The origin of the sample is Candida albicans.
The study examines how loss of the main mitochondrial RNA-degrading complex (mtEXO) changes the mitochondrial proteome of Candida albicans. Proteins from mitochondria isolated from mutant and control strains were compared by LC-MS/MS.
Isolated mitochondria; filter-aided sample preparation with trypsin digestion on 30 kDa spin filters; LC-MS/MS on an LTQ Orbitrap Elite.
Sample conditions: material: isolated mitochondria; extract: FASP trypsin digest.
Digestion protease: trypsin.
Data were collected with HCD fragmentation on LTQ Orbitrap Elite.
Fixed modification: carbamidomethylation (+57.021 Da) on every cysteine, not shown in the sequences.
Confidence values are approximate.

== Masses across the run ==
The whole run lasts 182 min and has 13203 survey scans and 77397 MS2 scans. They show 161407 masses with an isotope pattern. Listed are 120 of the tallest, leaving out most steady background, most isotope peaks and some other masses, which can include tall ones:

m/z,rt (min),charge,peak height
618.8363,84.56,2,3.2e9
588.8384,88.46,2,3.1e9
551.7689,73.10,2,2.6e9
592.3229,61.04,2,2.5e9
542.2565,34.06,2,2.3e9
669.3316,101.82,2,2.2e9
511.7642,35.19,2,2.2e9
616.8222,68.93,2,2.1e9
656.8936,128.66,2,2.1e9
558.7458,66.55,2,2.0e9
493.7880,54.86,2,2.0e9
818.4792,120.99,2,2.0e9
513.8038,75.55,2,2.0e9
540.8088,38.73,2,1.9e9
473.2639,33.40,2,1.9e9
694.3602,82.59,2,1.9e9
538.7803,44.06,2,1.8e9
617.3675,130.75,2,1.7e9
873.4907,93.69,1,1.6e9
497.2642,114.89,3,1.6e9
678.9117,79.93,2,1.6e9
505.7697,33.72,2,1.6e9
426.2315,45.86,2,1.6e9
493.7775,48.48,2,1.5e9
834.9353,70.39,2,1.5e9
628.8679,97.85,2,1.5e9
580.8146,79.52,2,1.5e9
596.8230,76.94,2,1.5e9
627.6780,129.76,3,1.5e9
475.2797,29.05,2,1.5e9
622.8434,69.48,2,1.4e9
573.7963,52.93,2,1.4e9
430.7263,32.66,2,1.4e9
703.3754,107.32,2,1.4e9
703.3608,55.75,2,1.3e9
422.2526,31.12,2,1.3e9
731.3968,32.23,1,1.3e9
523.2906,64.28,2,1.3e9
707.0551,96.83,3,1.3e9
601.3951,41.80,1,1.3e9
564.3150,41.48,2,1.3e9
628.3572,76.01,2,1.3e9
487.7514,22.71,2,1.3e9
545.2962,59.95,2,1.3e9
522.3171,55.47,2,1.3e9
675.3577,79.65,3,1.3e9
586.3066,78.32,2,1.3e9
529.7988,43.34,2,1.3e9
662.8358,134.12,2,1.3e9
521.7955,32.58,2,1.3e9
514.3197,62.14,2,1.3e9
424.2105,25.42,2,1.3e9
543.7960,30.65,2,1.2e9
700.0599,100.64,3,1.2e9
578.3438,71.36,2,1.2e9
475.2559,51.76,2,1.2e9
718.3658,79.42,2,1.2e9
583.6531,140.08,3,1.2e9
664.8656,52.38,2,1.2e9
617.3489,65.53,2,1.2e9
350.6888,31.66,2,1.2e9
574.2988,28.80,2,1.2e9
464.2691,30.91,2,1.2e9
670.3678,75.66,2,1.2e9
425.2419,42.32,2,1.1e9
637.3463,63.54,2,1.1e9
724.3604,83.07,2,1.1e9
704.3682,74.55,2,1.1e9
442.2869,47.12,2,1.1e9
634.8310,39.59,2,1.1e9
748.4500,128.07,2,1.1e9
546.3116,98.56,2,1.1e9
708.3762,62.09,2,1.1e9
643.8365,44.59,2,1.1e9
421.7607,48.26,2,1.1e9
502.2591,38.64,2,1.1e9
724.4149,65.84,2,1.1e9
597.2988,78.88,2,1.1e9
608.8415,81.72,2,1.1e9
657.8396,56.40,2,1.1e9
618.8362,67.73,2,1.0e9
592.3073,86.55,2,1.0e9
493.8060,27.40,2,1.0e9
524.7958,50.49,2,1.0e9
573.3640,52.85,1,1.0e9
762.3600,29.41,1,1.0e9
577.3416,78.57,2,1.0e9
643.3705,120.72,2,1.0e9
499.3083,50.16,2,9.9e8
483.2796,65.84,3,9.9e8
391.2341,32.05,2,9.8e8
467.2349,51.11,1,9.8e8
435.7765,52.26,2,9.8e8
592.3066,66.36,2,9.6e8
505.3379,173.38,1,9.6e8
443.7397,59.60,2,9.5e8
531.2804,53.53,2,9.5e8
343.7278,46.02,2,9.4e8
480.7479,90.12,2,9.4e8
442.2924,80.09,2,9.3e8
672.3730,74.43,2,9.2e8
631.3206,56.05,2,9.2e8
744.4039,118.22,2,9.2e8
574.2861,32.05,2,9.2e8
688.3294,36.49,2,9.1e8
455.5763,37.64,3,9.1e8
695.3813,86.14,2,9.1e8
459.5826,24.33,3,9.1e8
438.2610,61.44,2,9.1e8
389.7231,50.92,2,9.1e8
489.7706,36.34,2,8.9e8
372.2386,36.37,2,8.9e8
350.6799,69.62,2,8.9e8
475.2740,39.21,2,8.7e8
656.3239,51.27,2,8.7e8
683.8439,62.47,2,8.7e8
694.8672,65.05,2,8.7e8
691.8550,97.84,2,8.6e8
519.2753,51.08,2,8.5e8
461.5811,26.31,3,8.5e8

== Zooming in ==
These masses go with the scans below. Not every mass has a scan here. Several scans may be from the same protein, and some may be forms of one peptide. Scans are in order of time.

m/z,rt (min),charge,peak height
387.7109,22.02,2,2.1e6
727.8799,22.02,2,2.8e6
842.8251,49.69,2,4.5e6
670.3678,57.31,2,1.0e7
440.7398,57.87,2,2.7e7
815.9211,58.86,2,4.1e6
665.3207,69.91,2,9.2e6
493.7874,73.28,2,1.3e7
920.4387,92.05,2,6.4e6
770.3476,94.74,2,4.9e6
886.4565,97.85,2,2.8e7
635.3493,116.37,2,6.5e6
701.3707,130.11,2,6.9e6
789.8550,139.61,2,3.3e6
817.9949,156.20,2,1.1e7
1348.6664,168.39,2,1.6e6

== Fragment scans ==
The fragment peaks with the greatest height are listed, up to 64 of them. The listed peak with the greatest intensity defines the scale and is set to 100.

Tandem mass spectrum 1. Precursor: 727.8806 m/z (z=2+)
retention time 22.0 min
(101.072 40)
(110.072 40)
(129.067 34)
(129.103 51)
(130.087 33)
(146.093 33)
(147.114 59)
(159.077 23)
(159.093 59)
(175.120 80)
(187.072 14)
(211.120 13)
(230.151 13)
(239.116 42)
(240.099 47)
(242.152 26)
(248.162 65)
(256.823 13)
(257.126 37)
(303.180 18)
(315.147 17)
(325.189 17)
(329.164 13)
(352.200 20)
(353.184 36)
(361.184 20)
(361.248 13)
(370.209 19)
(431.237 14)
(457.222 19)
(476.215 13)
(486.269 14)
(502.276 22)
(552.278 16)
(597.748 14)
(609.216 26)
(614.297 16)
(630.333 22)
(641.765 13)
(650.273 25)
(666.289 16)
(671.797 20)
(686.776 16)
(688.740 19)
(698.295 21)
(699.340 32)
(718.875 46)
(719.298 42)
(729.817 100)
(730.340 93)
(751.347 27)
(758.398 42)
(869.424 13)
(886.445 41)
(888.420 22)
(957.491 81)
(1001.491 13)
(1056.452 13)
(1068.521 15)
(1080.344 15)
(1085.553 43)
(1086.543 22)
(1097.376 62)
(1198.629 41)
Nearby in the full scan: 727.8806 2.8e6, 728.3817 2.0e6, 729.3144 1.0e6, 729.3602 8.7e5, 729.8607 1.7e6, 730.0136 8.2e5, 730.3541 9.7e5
Likeliest peptide: QQLQAQQQAQQR, 99%
Source protein: Tcc1p (TCC1, A0A1D8PKT0)
Assigned peaks:
  101.072 a1+
  175.120 y1+
  239.116 b2-H2O+
  240.099 b2-NH3+
  257.126 b2+
  303.180 y2+
  352.200 b3-H2O+
  353.184 b3-NH3+
  370.209 b3+
  431.237 y3+
  502.276 y4+
  552.278 b5-NH3+
  630.333 y5+
  718.875 precursor-H2O++
  758.398 y6+
  869.424 y7-NH3+
  886.445 y7+
  957.491 y8+
  1068.521 y9-NH3+
  1085.553 y9+
  1198.629 y10+

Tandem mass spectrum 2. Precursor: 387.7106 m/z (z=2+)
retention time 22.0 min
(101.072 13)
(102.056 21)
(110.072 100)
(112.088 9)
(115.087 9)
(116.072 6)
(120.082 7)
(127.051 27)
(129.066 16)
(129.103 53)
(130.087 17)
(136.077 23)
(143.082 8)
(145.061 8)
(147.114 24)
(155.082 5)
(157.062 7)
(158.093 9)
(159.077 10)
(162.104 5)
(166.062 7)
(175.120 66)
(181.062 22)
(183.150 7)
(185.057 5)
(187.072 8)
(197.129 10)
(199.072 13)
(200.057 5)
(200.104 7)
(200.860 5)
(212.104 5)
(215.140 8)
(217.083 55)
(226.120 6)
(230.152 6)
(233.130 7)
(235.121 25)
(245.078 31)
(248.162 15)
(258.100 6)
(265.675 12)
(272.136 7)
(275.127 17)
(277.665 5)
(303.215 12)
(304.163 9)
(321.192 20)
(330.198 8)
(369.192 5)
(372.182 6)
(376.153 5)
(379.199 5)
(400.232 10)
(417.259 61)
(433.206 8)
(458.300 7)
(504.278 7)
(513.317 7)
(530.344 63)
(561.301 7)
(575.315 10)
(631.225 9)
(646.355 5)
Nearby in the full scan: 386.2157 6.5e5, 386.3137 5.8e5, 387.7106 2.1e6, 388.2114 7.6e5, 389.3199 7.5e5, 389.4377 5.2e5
Likeliest peptide: GAAATIDR, 99%
Source protein: Elongation factor G, mitochondrial (MEF1, A0A8H6F3Q2)
Assigned peaks:
  101.072 a2+
  112.088 Imm-R-NH3
  129.066 b2+
  158.093 y1-NH3+
  175.120 y1+
  200.104 b3+
  272.136 y2-H2O+
  379.199 precursor-NH3++
  504.278 y4+
  575.315 y5+
  646.355 y6+

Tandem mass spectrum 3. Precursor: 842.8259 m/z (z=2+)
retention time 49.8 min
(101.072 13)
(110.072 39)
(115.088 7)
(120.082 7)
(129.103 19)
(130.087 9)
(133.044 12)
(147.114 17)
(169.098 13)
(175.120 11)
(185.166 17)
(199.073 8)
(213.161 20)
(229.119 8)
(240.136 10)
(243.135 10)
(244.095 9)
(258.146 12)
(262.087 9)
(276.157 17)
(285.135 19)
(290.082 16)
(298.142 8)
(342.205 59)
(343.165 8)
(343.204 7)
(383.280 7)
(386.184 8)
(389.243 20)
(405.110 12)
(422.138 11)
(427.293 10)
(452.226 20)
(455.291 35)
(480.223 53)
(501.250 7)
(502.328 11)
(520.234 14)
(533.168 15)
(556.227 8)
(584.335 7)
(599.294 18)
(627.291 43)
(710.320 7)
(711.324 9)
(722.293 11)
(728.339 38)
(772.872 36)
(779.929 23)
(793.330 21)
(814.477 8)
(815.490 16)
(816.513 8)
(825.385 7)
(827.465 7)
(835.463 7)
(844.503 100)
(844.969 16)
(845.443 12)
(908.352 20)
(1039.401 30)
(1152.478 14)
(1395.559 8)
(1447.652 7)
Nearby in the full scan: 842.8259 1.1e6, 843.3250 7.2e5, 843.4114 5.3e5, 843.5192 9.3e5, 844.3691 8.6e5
Likeliest peptide: CEDQLMDASDACNR, 99%
Source protein: Tcc1p (TCC1, A0A1D8PKT0)
Assigned peaks:
  101.072 Imm-Q
  133.044 a1+
  175.120 y1+
  262.087 a2+
  290.082 b2+
  405.110 b3+
  520.234 y4+
  533.168 b4+
  722.293 y6+
  793.330 y7+
  908.352 y8+
  1039.401 y9+
  1152.478 y10+
  1395.559 y12+

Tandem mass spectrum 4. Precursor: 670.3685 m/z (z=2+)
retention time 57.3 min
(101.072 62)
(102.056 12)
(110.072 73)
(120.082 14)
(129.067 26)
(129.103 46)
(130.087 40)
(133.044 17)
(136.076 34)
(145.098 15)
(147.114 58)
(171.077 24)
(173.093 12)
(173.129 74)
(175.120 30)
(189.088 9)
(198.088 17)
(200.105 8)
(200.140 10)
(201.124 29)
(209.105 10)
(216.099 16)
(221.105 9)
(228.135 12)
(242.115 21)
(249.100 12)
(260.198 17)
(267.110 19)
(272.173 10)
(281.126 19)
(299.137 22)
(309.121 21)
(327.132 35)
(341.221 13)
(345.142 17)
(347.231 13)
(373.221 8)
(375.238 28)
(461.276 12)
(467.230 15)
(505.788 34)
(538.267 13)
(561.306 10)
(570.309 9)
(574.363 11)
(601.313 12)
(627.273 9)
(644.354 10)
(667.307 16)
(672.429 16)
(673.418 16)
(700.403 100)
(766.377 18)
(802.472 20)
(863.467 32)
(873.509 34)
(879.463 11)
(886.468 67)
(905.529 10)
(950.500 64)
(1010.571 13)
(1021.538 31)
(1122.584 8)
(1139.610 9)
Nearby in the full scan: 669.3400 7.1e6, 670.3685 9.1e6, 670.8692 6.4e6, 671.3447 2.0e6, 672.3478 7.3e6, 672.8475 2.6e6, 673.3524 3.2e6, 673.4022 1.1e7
Likeliest peptide: SIEHAEVLNSLK, 99%
Source protein: NAD-specific glutamate dehydrogenase (GDH2, A0A1D8PI00)
Assigned peaks:
  102.056 Imm-E
  110.072 Imm-H
  129.103 y1-H2O+
  130.087 y1-NH3+
  147.114 y1+
  173.129 a2+
  201.124 b2+
  260.198 y2+
  347.231 y3+
  461.276 y4+
  467.230 b4+
  505.788 y9++
  538.267 b5+
  561.306 y10-H2O++
  570.309 y10++
  574.363 y5+
  667.307 b6+
  766.377 b7+
  802.472 y7+
  873.509 y8+
  879.463 b8+
  1010.571 y9+
  1122.584 y10-NH3+
  1139.610 y10+

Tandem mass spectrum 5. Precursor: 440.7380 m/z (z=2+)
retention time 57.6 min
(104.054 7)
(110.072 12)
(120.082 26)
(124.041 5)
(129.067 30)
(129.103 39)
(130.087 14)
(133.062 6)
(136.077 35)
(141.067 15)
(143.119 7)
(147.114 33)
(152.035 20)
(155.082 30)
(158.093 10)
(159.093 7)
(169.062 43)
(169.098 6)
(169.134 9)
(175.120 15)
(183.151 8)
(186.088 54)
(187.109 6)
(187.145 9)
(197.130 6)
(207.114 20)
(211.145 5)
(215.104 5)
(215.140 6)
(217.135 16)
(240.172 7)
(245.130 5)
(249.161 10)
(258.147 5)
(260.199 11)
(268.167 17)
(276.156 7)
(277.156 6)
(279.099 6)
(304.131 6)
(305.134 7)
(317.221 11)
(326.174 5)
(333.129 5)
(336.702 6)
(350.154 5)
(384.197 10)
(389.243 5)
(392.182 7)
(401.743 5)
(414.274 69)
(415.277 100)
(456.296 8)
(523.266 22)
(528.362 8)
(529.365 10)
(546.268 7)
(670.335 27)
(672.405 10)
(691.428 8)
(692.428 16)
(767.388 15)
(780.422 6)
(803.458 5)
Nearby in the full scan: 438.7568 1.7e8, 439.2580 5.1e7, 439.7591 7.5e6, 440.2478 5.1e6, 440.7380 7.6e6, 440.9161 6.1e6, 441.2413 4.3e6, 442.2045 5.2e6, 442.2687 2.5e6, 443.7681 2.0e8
Likeliest peptide: IPFYNAR, 95%
Source protein: Elongation factor G, mitochondrial (MEF1, A0A8H6F3Q2)
Assigned peaks:
  120.082 Imm-F
  136.077 Imm-Y
  158.093 y1-NH3+
  175.120 y1+
  183.151 a2+
  211.145 b2+
  384.197 y6++
  523.266 y4+
  670.335 y5+
  767.388 y6+

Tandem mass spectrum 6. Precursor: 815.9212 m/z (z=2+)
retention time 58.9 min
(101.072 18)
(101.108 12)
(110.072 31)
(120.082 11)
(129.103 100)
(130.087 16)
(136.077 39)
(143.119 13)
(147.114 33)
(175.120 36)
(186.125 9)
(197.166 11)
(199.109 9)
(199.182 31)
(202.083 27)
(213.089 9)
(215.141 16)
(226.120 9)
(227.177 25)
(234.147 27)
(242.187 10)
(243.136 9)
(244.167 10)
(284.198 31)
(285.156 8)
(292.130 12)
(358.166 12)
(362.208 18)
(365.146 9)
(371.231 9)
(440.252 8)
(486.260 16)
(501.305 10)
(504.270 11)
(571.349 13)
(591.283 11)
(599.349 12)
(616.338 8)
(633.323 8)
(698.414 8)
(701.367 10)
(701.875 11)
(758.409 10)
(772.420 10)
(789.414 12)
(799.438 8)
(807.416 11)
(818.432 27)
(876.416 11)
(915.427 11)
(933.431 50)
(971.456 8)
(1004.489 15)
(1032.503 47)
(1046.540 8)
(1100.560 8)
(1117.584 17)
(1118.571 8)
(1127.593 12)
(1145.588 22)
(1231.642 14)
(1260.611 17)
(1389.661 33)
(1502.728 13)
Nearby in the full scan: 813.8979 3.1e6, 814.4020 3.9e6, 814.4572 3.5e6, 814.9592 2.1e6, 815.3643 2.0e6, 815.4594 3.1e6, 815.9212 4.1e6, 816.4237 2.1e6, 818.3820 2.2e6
Likeliest peptide: KLEDIVGNEETVER, 99%
Source protein: Replication factor C subunit 4 (RFC4, A0A1D8PU93)
Assigned peaks:
  101.108 a1+
  175.120 y1+
  242.187 b2+
  358.166 int(LED)
  371.231 b3+
  486.260 b4+
  571.349 a5+
  599.349 b5+
  633.323 y5+
  698.414 b6+
  807.416 precursor-NH3++
  876.416 y7+
  915.427 y8-H2O+
  933.431 y8+
  1032.503 y9+
  1127.593 y10-H2O+
  1145.588 y10+
  1260.611 y11+
  1389.661 y12+
  1502.728 y13+
Likely co-fragmented peptide: LLGINAEKDQALQSK (2+, m/z 814.46): y1+ 147.114, b2+ 227.177, y2+ 234.147, b3+ 284.198, y3+ 362.208, y7+ 789.414, y11+ 1231.642

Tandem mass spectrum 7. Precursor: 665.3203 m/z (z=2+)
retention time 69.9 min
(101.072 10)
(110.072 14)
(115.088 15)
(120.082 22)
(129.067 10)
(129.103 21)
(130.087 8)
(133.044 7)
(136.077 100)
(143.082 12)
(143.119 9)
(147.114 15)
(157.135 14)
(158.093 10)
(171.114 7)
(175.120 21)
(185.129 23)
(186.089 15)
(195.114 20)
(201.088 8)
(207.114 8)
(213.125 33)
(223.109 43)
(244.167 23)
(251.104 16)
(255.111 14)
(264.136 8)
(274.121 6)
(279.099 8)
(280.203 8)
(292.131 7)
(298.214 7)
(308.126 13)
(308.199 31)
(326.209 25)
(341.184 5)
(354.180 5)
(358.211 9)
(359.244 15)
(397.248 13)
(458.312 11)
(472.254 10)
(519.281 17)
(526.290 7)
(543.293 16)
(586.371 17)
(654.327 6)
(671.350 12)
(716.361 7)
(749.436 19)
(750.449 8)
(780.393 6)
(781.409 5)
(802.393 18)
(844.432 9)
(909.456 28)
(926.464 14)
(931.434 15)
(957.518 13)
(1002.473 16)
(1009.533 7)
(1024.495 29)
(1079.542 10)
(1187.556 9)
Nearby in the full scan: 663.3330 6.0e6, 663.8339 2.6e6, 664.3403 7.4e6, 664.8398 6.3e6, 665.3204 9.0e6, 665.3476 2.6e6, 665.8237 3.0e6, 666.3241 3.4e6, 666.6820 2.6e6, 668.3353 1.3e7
Likeliest peptide: AAYDCYQVALR, 99%
Source protein: Tcc1p (TCC1, A0A1D8PKT0)
Assigned peaks:
  101.072 Imm-Q
  115.088 a2+
  133.044 Imm-C(cam)
  136.077 Imm-Y
  143.082 b2+
  158.093 y1-NH3+
  175.120 y1+
  359.244 y3+
  458.312 y4+
  586.371 y5+
  749.436 y6+
  1024.495 y8+
  1187.556 y9+
Likely co-fragmented peptide: SYGIEFNPSSTK (2+, m/z 665.32): y1+ 147.114, b2+ 251.104, b3+ 308.126, y5+ 519.281, y7+ 780.393, y10+ 1079.542

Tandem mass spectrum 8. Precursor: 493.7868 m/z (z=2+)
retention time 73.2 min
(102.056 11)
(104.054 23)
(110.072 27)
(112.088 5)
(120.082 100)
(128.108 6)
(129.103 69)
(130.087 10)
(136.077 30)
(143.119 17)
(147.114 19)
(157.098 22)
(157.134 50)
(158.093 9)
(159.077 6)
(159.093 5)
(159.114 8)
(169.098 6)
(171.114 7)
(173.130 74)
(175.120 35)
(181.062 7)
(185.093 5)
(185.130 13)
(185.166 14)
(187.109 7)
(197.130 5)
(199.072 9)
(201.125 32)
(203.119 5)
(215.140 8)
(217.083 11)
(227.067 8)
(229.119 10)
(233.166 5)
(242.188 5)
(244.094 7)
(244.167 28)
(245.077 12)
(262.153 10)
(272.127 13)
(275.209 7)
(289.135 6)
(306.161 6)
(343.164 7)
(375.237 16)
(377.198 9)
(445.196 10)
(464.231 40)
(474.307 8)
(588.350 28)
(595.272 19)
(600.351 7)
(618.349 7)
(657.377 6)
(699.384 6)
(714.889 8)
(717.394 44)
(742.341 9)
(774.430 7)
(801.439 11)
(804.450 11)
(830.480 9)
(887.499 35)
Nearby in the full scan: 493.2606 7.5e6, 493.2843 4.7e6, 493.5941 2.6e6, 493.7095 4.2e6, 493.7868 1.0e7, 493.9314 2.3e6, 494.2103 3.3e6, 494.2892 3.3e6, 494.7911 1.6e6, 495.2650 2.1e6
Likeliest peptide: VGIENVLSR, 99%
Source protein: NAD-specific glutamate dehydrogenase (GDH2, A0A1D8PI00)
Assigned peaks:
  102.056 Imm-E
  112.088 Imm-R-NH3
  129.103 a2+
  157.098 b2+
  158.093 y1-NH3+
  175.120 y1+
  242.188 a3+
  262.153 y2+
  343.164 int(ENV)
  375.237 y3+
  474.307 y4+
  588.350 y5+
  699.384 y6-H2O+
  717.394 y6+
  830.480 y7+
  887.499 y8+

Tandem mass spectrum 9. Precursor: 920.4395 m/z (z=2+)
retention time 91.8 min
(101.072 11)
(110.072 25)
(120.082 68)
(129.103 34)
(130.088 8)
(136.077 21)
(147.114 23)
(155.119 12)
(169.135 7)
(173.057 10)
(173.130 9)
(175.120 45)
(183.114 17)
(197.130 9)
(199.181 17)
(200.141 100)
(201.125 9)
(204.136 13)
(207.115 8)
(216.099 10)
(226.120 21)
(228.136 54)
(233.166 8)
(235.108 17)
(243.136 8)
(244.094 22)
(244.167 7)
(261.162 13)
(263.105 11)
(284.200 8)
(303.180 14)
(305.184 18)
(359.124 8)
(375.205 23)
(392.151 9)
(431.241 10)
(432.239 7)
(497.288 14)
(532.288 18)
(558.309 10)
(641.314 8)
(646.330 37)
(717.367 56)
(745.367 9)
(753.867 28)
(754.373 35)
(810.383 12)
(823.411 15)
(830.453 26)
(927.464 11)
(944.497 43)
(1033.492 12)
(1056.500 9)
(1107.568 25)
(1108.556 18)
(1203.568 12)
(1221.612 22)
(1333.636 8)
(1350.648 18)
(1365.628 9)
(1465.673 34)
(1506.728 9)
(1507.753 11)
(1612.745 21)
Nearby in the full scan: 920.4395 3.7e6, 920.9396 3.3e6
Likeliest peptide: NLFDENYNLANTQQR, 99%
Source protein: NAD-specific glutamate dehydrogenase (GDH2, A0A1D8PI00)
Assigned peaks:
  101.072 Imm-Q
  120.082 Imm-F
  136.077 Imm-Y
  175.120 y1+
  200.141 a2+
  216.099 int(NT)
  228.136 b2+
  233.166 int(LF-CO)
  235.108 int(FD-CO)
  244.094 int(EN)
  261.162 int(LF)
  263.105 int(FD)
  303.180 y2+
  359.124 int(DEN)
  375.205 b3+
  392.151 int(FDE)
  431.241 y3+
  532.288 y4+
  646.330 y5+
  717.367 y6+
  830.453 y7+
  927.464 y8-NH3+
  944.497 y8+
  1107.568 y9+
  1221.612 y10+
  1350.648 y11+
  1465.673 y12+
  1612.745 y13+

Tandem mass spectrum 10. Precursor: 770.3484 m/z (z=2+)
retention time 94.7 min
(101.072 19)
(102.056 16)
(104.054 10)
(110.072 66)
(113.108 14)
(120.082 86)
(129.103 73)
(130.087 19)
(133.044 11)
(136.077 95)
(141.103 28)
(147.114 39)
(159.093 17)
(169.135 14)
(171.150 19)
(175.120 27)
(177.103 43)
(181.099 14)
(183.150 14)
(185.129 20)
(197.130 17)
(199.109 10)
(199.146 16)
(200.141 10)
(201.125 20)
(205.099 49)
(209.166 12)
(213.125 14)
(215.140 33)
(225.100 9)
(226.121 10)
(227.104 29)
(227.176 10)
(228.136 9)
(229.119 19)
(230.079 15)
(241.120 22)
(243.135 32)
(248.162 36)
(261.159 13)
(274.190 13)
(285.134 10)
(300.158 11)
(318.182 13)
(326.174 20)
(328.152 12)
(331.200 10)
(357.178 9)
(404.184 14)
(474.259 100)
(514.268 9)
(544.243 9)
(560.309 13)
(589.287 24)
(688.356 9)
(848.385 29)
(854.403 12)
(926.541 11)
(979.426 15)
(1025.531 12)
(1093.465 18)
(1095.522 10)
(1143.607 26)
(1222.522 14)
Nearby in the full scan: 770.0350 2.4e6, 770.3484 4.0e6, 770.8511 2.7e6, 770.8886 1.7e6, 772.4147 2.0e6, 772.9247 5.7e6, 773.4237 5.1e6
Likeliest peptide: GFLENMCVDPETK, 99%
Source protein: NAD-specific glutamate dehydrogenase (GDH2, A0A1D8PI00)
Assigned peaks:
  102.056 Imm-E
  104.054 Imm-M
  120.082 Imm-F
  129.103 y1-H2O+
  130.087 y1-NH3+
  133.044 Imm-C(cam)
  147.114 y1+
  177.103 a2+
  205.099 b2+
  248.162 y2+
  318.182 b3+
  328.152 int(PET)
  357.178 int(LEN)
  474.259 y4+
  544.243 b5-NH3+
  589.287 y5+
  688.356 y6+
  848.385 y7+
  979.426 y8+
  1093.465 y9+
  1222.522 y10+

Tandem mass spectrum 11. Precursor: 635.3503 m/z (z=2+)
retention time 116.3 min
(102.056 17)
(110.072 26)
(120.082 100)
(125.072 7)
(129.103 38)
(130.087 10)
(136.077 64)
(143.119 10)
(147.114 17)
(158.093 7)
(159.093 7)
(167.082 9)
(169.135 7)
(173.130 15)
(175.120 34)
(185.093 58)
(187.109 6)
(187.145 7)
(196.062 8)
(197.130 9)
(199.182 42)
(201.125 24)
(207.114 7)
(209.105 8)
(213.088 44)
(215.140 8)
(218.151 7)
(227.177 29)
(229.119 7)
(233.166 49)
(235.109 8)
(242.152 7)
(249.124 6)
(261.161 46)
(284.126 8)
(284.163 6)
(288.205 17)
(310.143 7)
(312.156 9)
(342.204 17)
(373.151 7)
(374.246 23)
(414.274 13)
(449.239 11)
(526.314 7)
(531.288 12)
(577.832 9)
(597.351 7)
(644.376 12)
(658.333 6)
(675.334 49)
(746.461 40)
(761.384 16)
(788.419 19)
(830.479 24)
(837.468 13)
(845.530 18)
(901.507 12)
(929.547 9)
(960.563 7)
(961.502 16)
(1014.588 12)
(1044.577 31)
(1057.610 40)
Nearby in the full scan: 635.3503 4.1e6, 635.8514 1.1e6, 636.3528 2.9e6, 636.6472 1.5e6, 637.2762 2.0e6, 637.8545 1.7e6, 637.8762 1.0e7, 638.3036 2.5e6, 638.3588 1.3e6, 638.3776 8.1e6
Likeliest peptide: DPPDVPTFLIR, 99%
Source protein: Tcc1p (TCC1, A0A1D8PKT0)
Assigned peaks:
  120.082 Imm-F
  158.093 y1-NH3+
  175.120 y1+
  185.093 a2+
  213.088 b2+
  288.205 y2+
  310.143 b3+
  312.156 int(PDV)
  374.246 int(FLI)
  577.832 y10++
  746.461 y6+
  845.530 y7+
  960.563 y8+
  1057.610 y9+

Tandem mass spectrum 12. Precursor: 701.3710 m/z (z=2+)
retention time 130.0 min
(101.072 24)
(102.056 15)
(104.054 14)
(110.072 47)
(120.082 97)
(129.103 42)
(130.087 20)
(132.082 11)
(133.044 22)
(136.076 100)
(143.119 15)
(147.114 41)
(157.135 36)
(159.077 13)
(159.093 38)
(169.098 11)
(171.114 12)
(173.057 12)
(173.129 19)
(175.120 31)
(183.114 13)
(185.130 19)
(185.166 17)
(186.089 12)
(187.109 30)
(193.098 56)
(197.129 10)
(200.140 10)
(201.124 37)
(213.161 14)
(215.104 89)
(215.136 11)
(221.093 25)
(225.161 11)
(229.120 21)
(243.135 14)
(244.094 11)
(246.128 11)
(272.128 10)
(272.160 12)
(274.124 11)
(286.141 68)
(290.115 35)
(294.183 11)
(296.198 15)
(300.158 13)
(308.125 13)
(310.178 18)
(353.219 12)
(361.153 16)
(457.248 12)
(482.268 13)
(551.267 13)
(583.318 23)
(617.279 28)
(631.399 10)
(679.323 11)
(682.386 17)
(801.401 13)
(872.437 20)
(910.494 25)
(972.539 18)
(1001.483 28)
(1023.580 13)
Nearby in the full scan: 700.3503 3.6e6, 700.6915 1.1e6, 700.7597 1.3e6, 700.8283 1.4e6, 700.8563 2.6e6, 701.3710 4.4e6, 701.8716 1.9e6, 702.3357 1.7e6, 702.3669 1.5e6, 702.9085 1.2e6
Likeliest peptide: GYSAIDIVTSTFK, 99%
Source protein: Replication factor C subunit 4 (RFC4, A0A1D8PU93)
Assigned peaks:
  120.082 Imm-F
  129.103 y1-H2O+
  130.087 y1-NH3+
  136.076 Imm-Y
  147.114 y1+
  193.098 a2+
  221.093 b2+
  272.160 int(SAI)
  290.115 b3-H2O+
  294.183 y2+
  300.158 int(AID)
  308.125 b3+
  361.153 b4-H2O+
  482.268 y4+
  583.318 y5+
  682.386 y6+
  910.494 y8+
  1023.580 y9+
Likely co-fragmented peptide: VDAIEAAICFYK (2+, m/z 700.35): b2+ 215.104, b3+ 286.141, y2+ 310.178, y3+ 457.248, y4+ 617.279, y6+ 801.401, y7+ 872.437, y8+ 1001.483

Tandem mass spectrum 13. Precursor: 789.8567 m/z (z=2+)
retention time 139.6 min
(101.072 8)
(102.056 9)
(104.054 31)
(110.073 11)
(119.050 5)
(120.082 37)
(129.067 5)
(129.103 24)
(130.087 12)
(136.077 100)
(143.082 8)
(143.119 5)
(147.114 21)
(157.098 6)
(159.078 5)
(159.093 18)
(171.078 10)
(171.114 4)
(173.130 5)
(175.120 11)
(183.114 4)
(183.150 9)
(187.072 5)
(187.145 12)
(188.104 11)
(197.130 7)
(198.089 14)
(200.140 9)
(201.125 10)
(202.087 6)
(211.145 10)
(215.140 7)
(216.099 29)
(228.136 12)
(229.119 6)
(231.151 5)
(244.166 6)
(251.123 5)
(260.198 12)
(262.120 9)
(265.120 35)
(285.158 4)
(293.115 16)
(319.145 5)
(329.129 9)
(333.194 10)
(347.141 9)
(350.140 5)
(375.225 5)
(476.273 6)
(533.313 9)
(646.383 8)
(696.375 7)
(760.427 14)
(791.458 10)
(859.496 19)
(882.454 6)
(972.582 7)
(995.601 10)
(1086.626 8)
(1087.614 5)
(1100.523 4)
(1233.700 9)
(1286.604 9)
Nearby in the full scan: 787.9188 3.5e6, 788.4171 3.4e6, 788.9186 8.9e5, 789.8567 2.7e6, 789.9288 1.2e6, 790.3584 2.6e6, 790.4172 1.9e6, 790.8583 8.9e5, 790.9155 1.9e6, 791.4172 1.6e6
Likeliest peptide: YEGESMWYSLWK, 99%
Source protein: Elongation factor G, mitochondrial (MEF1, A0A8H6F3Q2)
Assigned peaks:
  102.056 Imm-E
  104.054 Imm-M
  129.103 y1-H2O+
  130.087 y1-NH3+
  136.077 Imm-Y
  147.114 y1+
  159.093 Imm-W
  265.120 a2+
  293.115 b2+
  333.194 y2+
  350.140 b3+
  533.313 y4+
  696.375 y5+
  882.454 y6+
  1100.523 y8+
  1286.604 y10+
Likely co-fragmented peptide: NTMFNIVNGLTDIK (2+, m/z 790.42): b2+ 216.099, y2+ 260.198, b3+ 347.141, y3+ 375.225, y4+ 476.273, y6+ 646.383, y7+ 760.427, y8+ 859.496, y9+ 972.582, y10+ 1086.626

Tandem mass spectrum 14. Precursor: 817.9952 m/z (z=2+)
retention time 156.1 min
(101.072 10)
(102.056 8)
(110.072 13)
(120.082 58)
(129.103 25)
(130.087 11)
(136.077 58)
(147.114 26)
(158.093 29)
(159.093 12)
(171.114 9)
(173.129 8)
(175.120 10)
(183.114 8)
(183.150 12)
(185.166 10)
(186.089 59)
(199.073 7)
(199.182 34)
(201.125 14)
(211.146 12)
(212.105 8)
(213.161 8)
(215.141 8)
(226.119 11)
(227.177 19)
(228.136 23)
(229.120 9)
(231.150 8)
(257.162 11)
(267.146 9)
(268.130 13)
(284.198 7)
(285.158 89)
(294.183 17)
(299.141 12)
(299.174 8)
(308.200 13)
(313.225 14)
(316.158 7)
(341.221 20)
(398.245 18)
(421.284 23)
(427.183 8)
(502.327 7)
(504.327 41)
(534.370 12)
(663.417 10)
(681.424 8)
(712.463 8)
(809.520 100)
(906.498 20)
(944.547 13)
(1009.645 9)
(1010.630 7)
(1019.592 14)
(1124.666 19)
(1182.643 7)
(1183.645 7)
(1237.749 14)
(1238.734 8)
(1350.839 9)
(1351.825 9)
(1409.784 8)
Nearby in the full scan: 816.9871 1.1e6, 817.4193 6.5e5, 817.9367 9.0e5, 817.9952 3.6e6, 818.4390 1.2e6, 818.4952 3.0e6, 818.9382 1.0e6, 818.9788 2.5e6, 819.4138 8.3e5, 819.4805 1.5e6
Likeliest peptide: NAVLLDSLPPLLLEK, 99%
Source protein: NAD-specific glutamate dehydrogenase (GDH2, A0A1D8PI00)
Assigned peaks:
  102.056 Imm-E
  129.103 y1-H2O+
  130.087 y1-NH3+
  147.114 y1+
  158.093 a2+
  171.114 int(AV)
  173.129 int(SL-CO)
  183.114 int(SL-H2O)
  183.150 int(LP-CO)
  185.166 int(VL-CO)
  186.089 b2+
  199.182 int(LL-CO)
  201.125 int(SL)
  211.146 int(LP)
  213.161 int(VL)
  227.177 int(LL)
  229.120 int(LD)
  257.162 a3+
  267.146 b3-H2O+
  268.130 b3-NH3+
  284.198 int(AVL)
  285.158 b3+
  308.200 int(LPP)
  398.245 b4+
  421.284 int(LPPL)
  502.327 y4+
  534.370 int(PPLLL)
  663.417 int(PPLLLE)
  712.463 y6+
  809.520 y7+
  906.498 b9-NH3+
  1009.645 y9+
  1124.666 y10+
  1237.749 y11+
  1350.839 y12+

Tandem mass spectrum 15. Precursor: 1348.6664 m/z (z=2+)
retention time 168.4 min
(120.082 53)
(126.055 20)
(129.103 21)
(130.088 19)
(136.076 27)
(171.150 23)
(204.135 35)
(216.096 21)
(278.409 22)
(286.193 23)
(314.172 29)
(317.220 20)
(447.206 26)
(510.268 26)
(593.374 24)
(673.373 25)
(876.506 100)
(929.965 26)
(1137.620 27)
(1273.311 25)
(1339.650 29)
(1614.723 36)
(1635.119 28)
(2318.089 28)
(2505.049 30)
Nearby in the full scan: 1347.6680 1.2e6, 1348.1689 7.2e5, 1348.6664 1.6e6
Likeliest peptide: VVDVEN[+0.9840]ESAVQEGSDFLPWYLLGK selected as M+1, 45%; else VVDVENESAVQ[+0.9840]EGSDFLPWYLLGK selected as M+1, 10%
Source protein: Tcc1p (TCC1, A0A1D8PKT0), if the peptide is right
Assigned peaks (best match):
  120.082 Imm-F
  129.103 y1-H2O+
  130.088 y1-NH3+
  136.076 Imm-Y
  171.150 a2+
  204.135 y2+
  314.172 b3+
  317.220 y3+
  447.206 int(PWY)
  593.374 y5+
  673.373 int(PWYLL)
  876.506 y7+
  1339.650 precursor-NH3++

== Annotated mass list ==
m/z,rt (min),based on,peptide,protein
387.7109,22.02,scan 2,GAAATIDR,MEF1
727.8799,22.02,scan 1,QQLQAQQQAQQR,TCC1
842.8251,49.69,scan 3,CEDQLMDASDACNR,TCC1
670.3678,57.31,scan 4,SIEHAEVLNSLK,GDH2
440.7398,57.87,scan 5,IPFYNAR,MEF1
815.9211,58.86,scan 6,KLEDIVGNEETVER,RFC4
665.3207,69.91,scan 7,AAYDCYQVALR,TCC1
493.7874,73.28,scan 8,VGIENVLSR,GDH2
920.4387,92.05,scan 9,NLFDENYNLANTQQR,GDH2
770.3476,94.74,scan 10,GFLENMCVDPETK,GDH2
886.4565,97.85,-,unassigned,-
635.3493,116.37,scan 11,DPPDVPTFLIR,TCC1
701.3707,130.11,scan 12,GYSAIDIVTSTFK,RFC4
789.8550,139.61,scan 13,YEGESMWYSLWK,MEF1
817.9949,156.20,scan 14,NAVLLDSLPPLLLEK,GDH2
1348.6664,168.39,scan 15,VVDVEN[+0.9840]ESAVQEGSDFLPWYLLGK selected as M+1 (only a guess),"TCC1, if the peptide is right"

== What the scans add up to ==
- Scans 1, 3, 7 and 11: 4 peptides of Tcc1p (TCC1, A0A1D8PKT0). These scans cover residues 329-339, 397-410, 449-459 and 475-486 of its 748 residues. Scan 15 may belong here too.
- Scans 2, 5 and 13: 3 peptides of Elongation factor G, mitochondrial (MEF1, A0A8H6F3Q2). These scans cover residues 163-170, 196-202 and 218-229 of its 933 residues.
- Scans 4, 8, 9, 10 and 14: 5 peptides of NAD-specific glutamate dehydrogenase (GDH2, A0A1D8PI00). These scans cover residues 383-394, 558-572, 899-911 and 983-1006 of its 1056 residues.
- Scans 6 and 12: 2 peptides of Replication factor C subunit 4 (RFC4, A0A1D8PU93). These scans cover residues 19-32 and 264-276 of its 323 residues.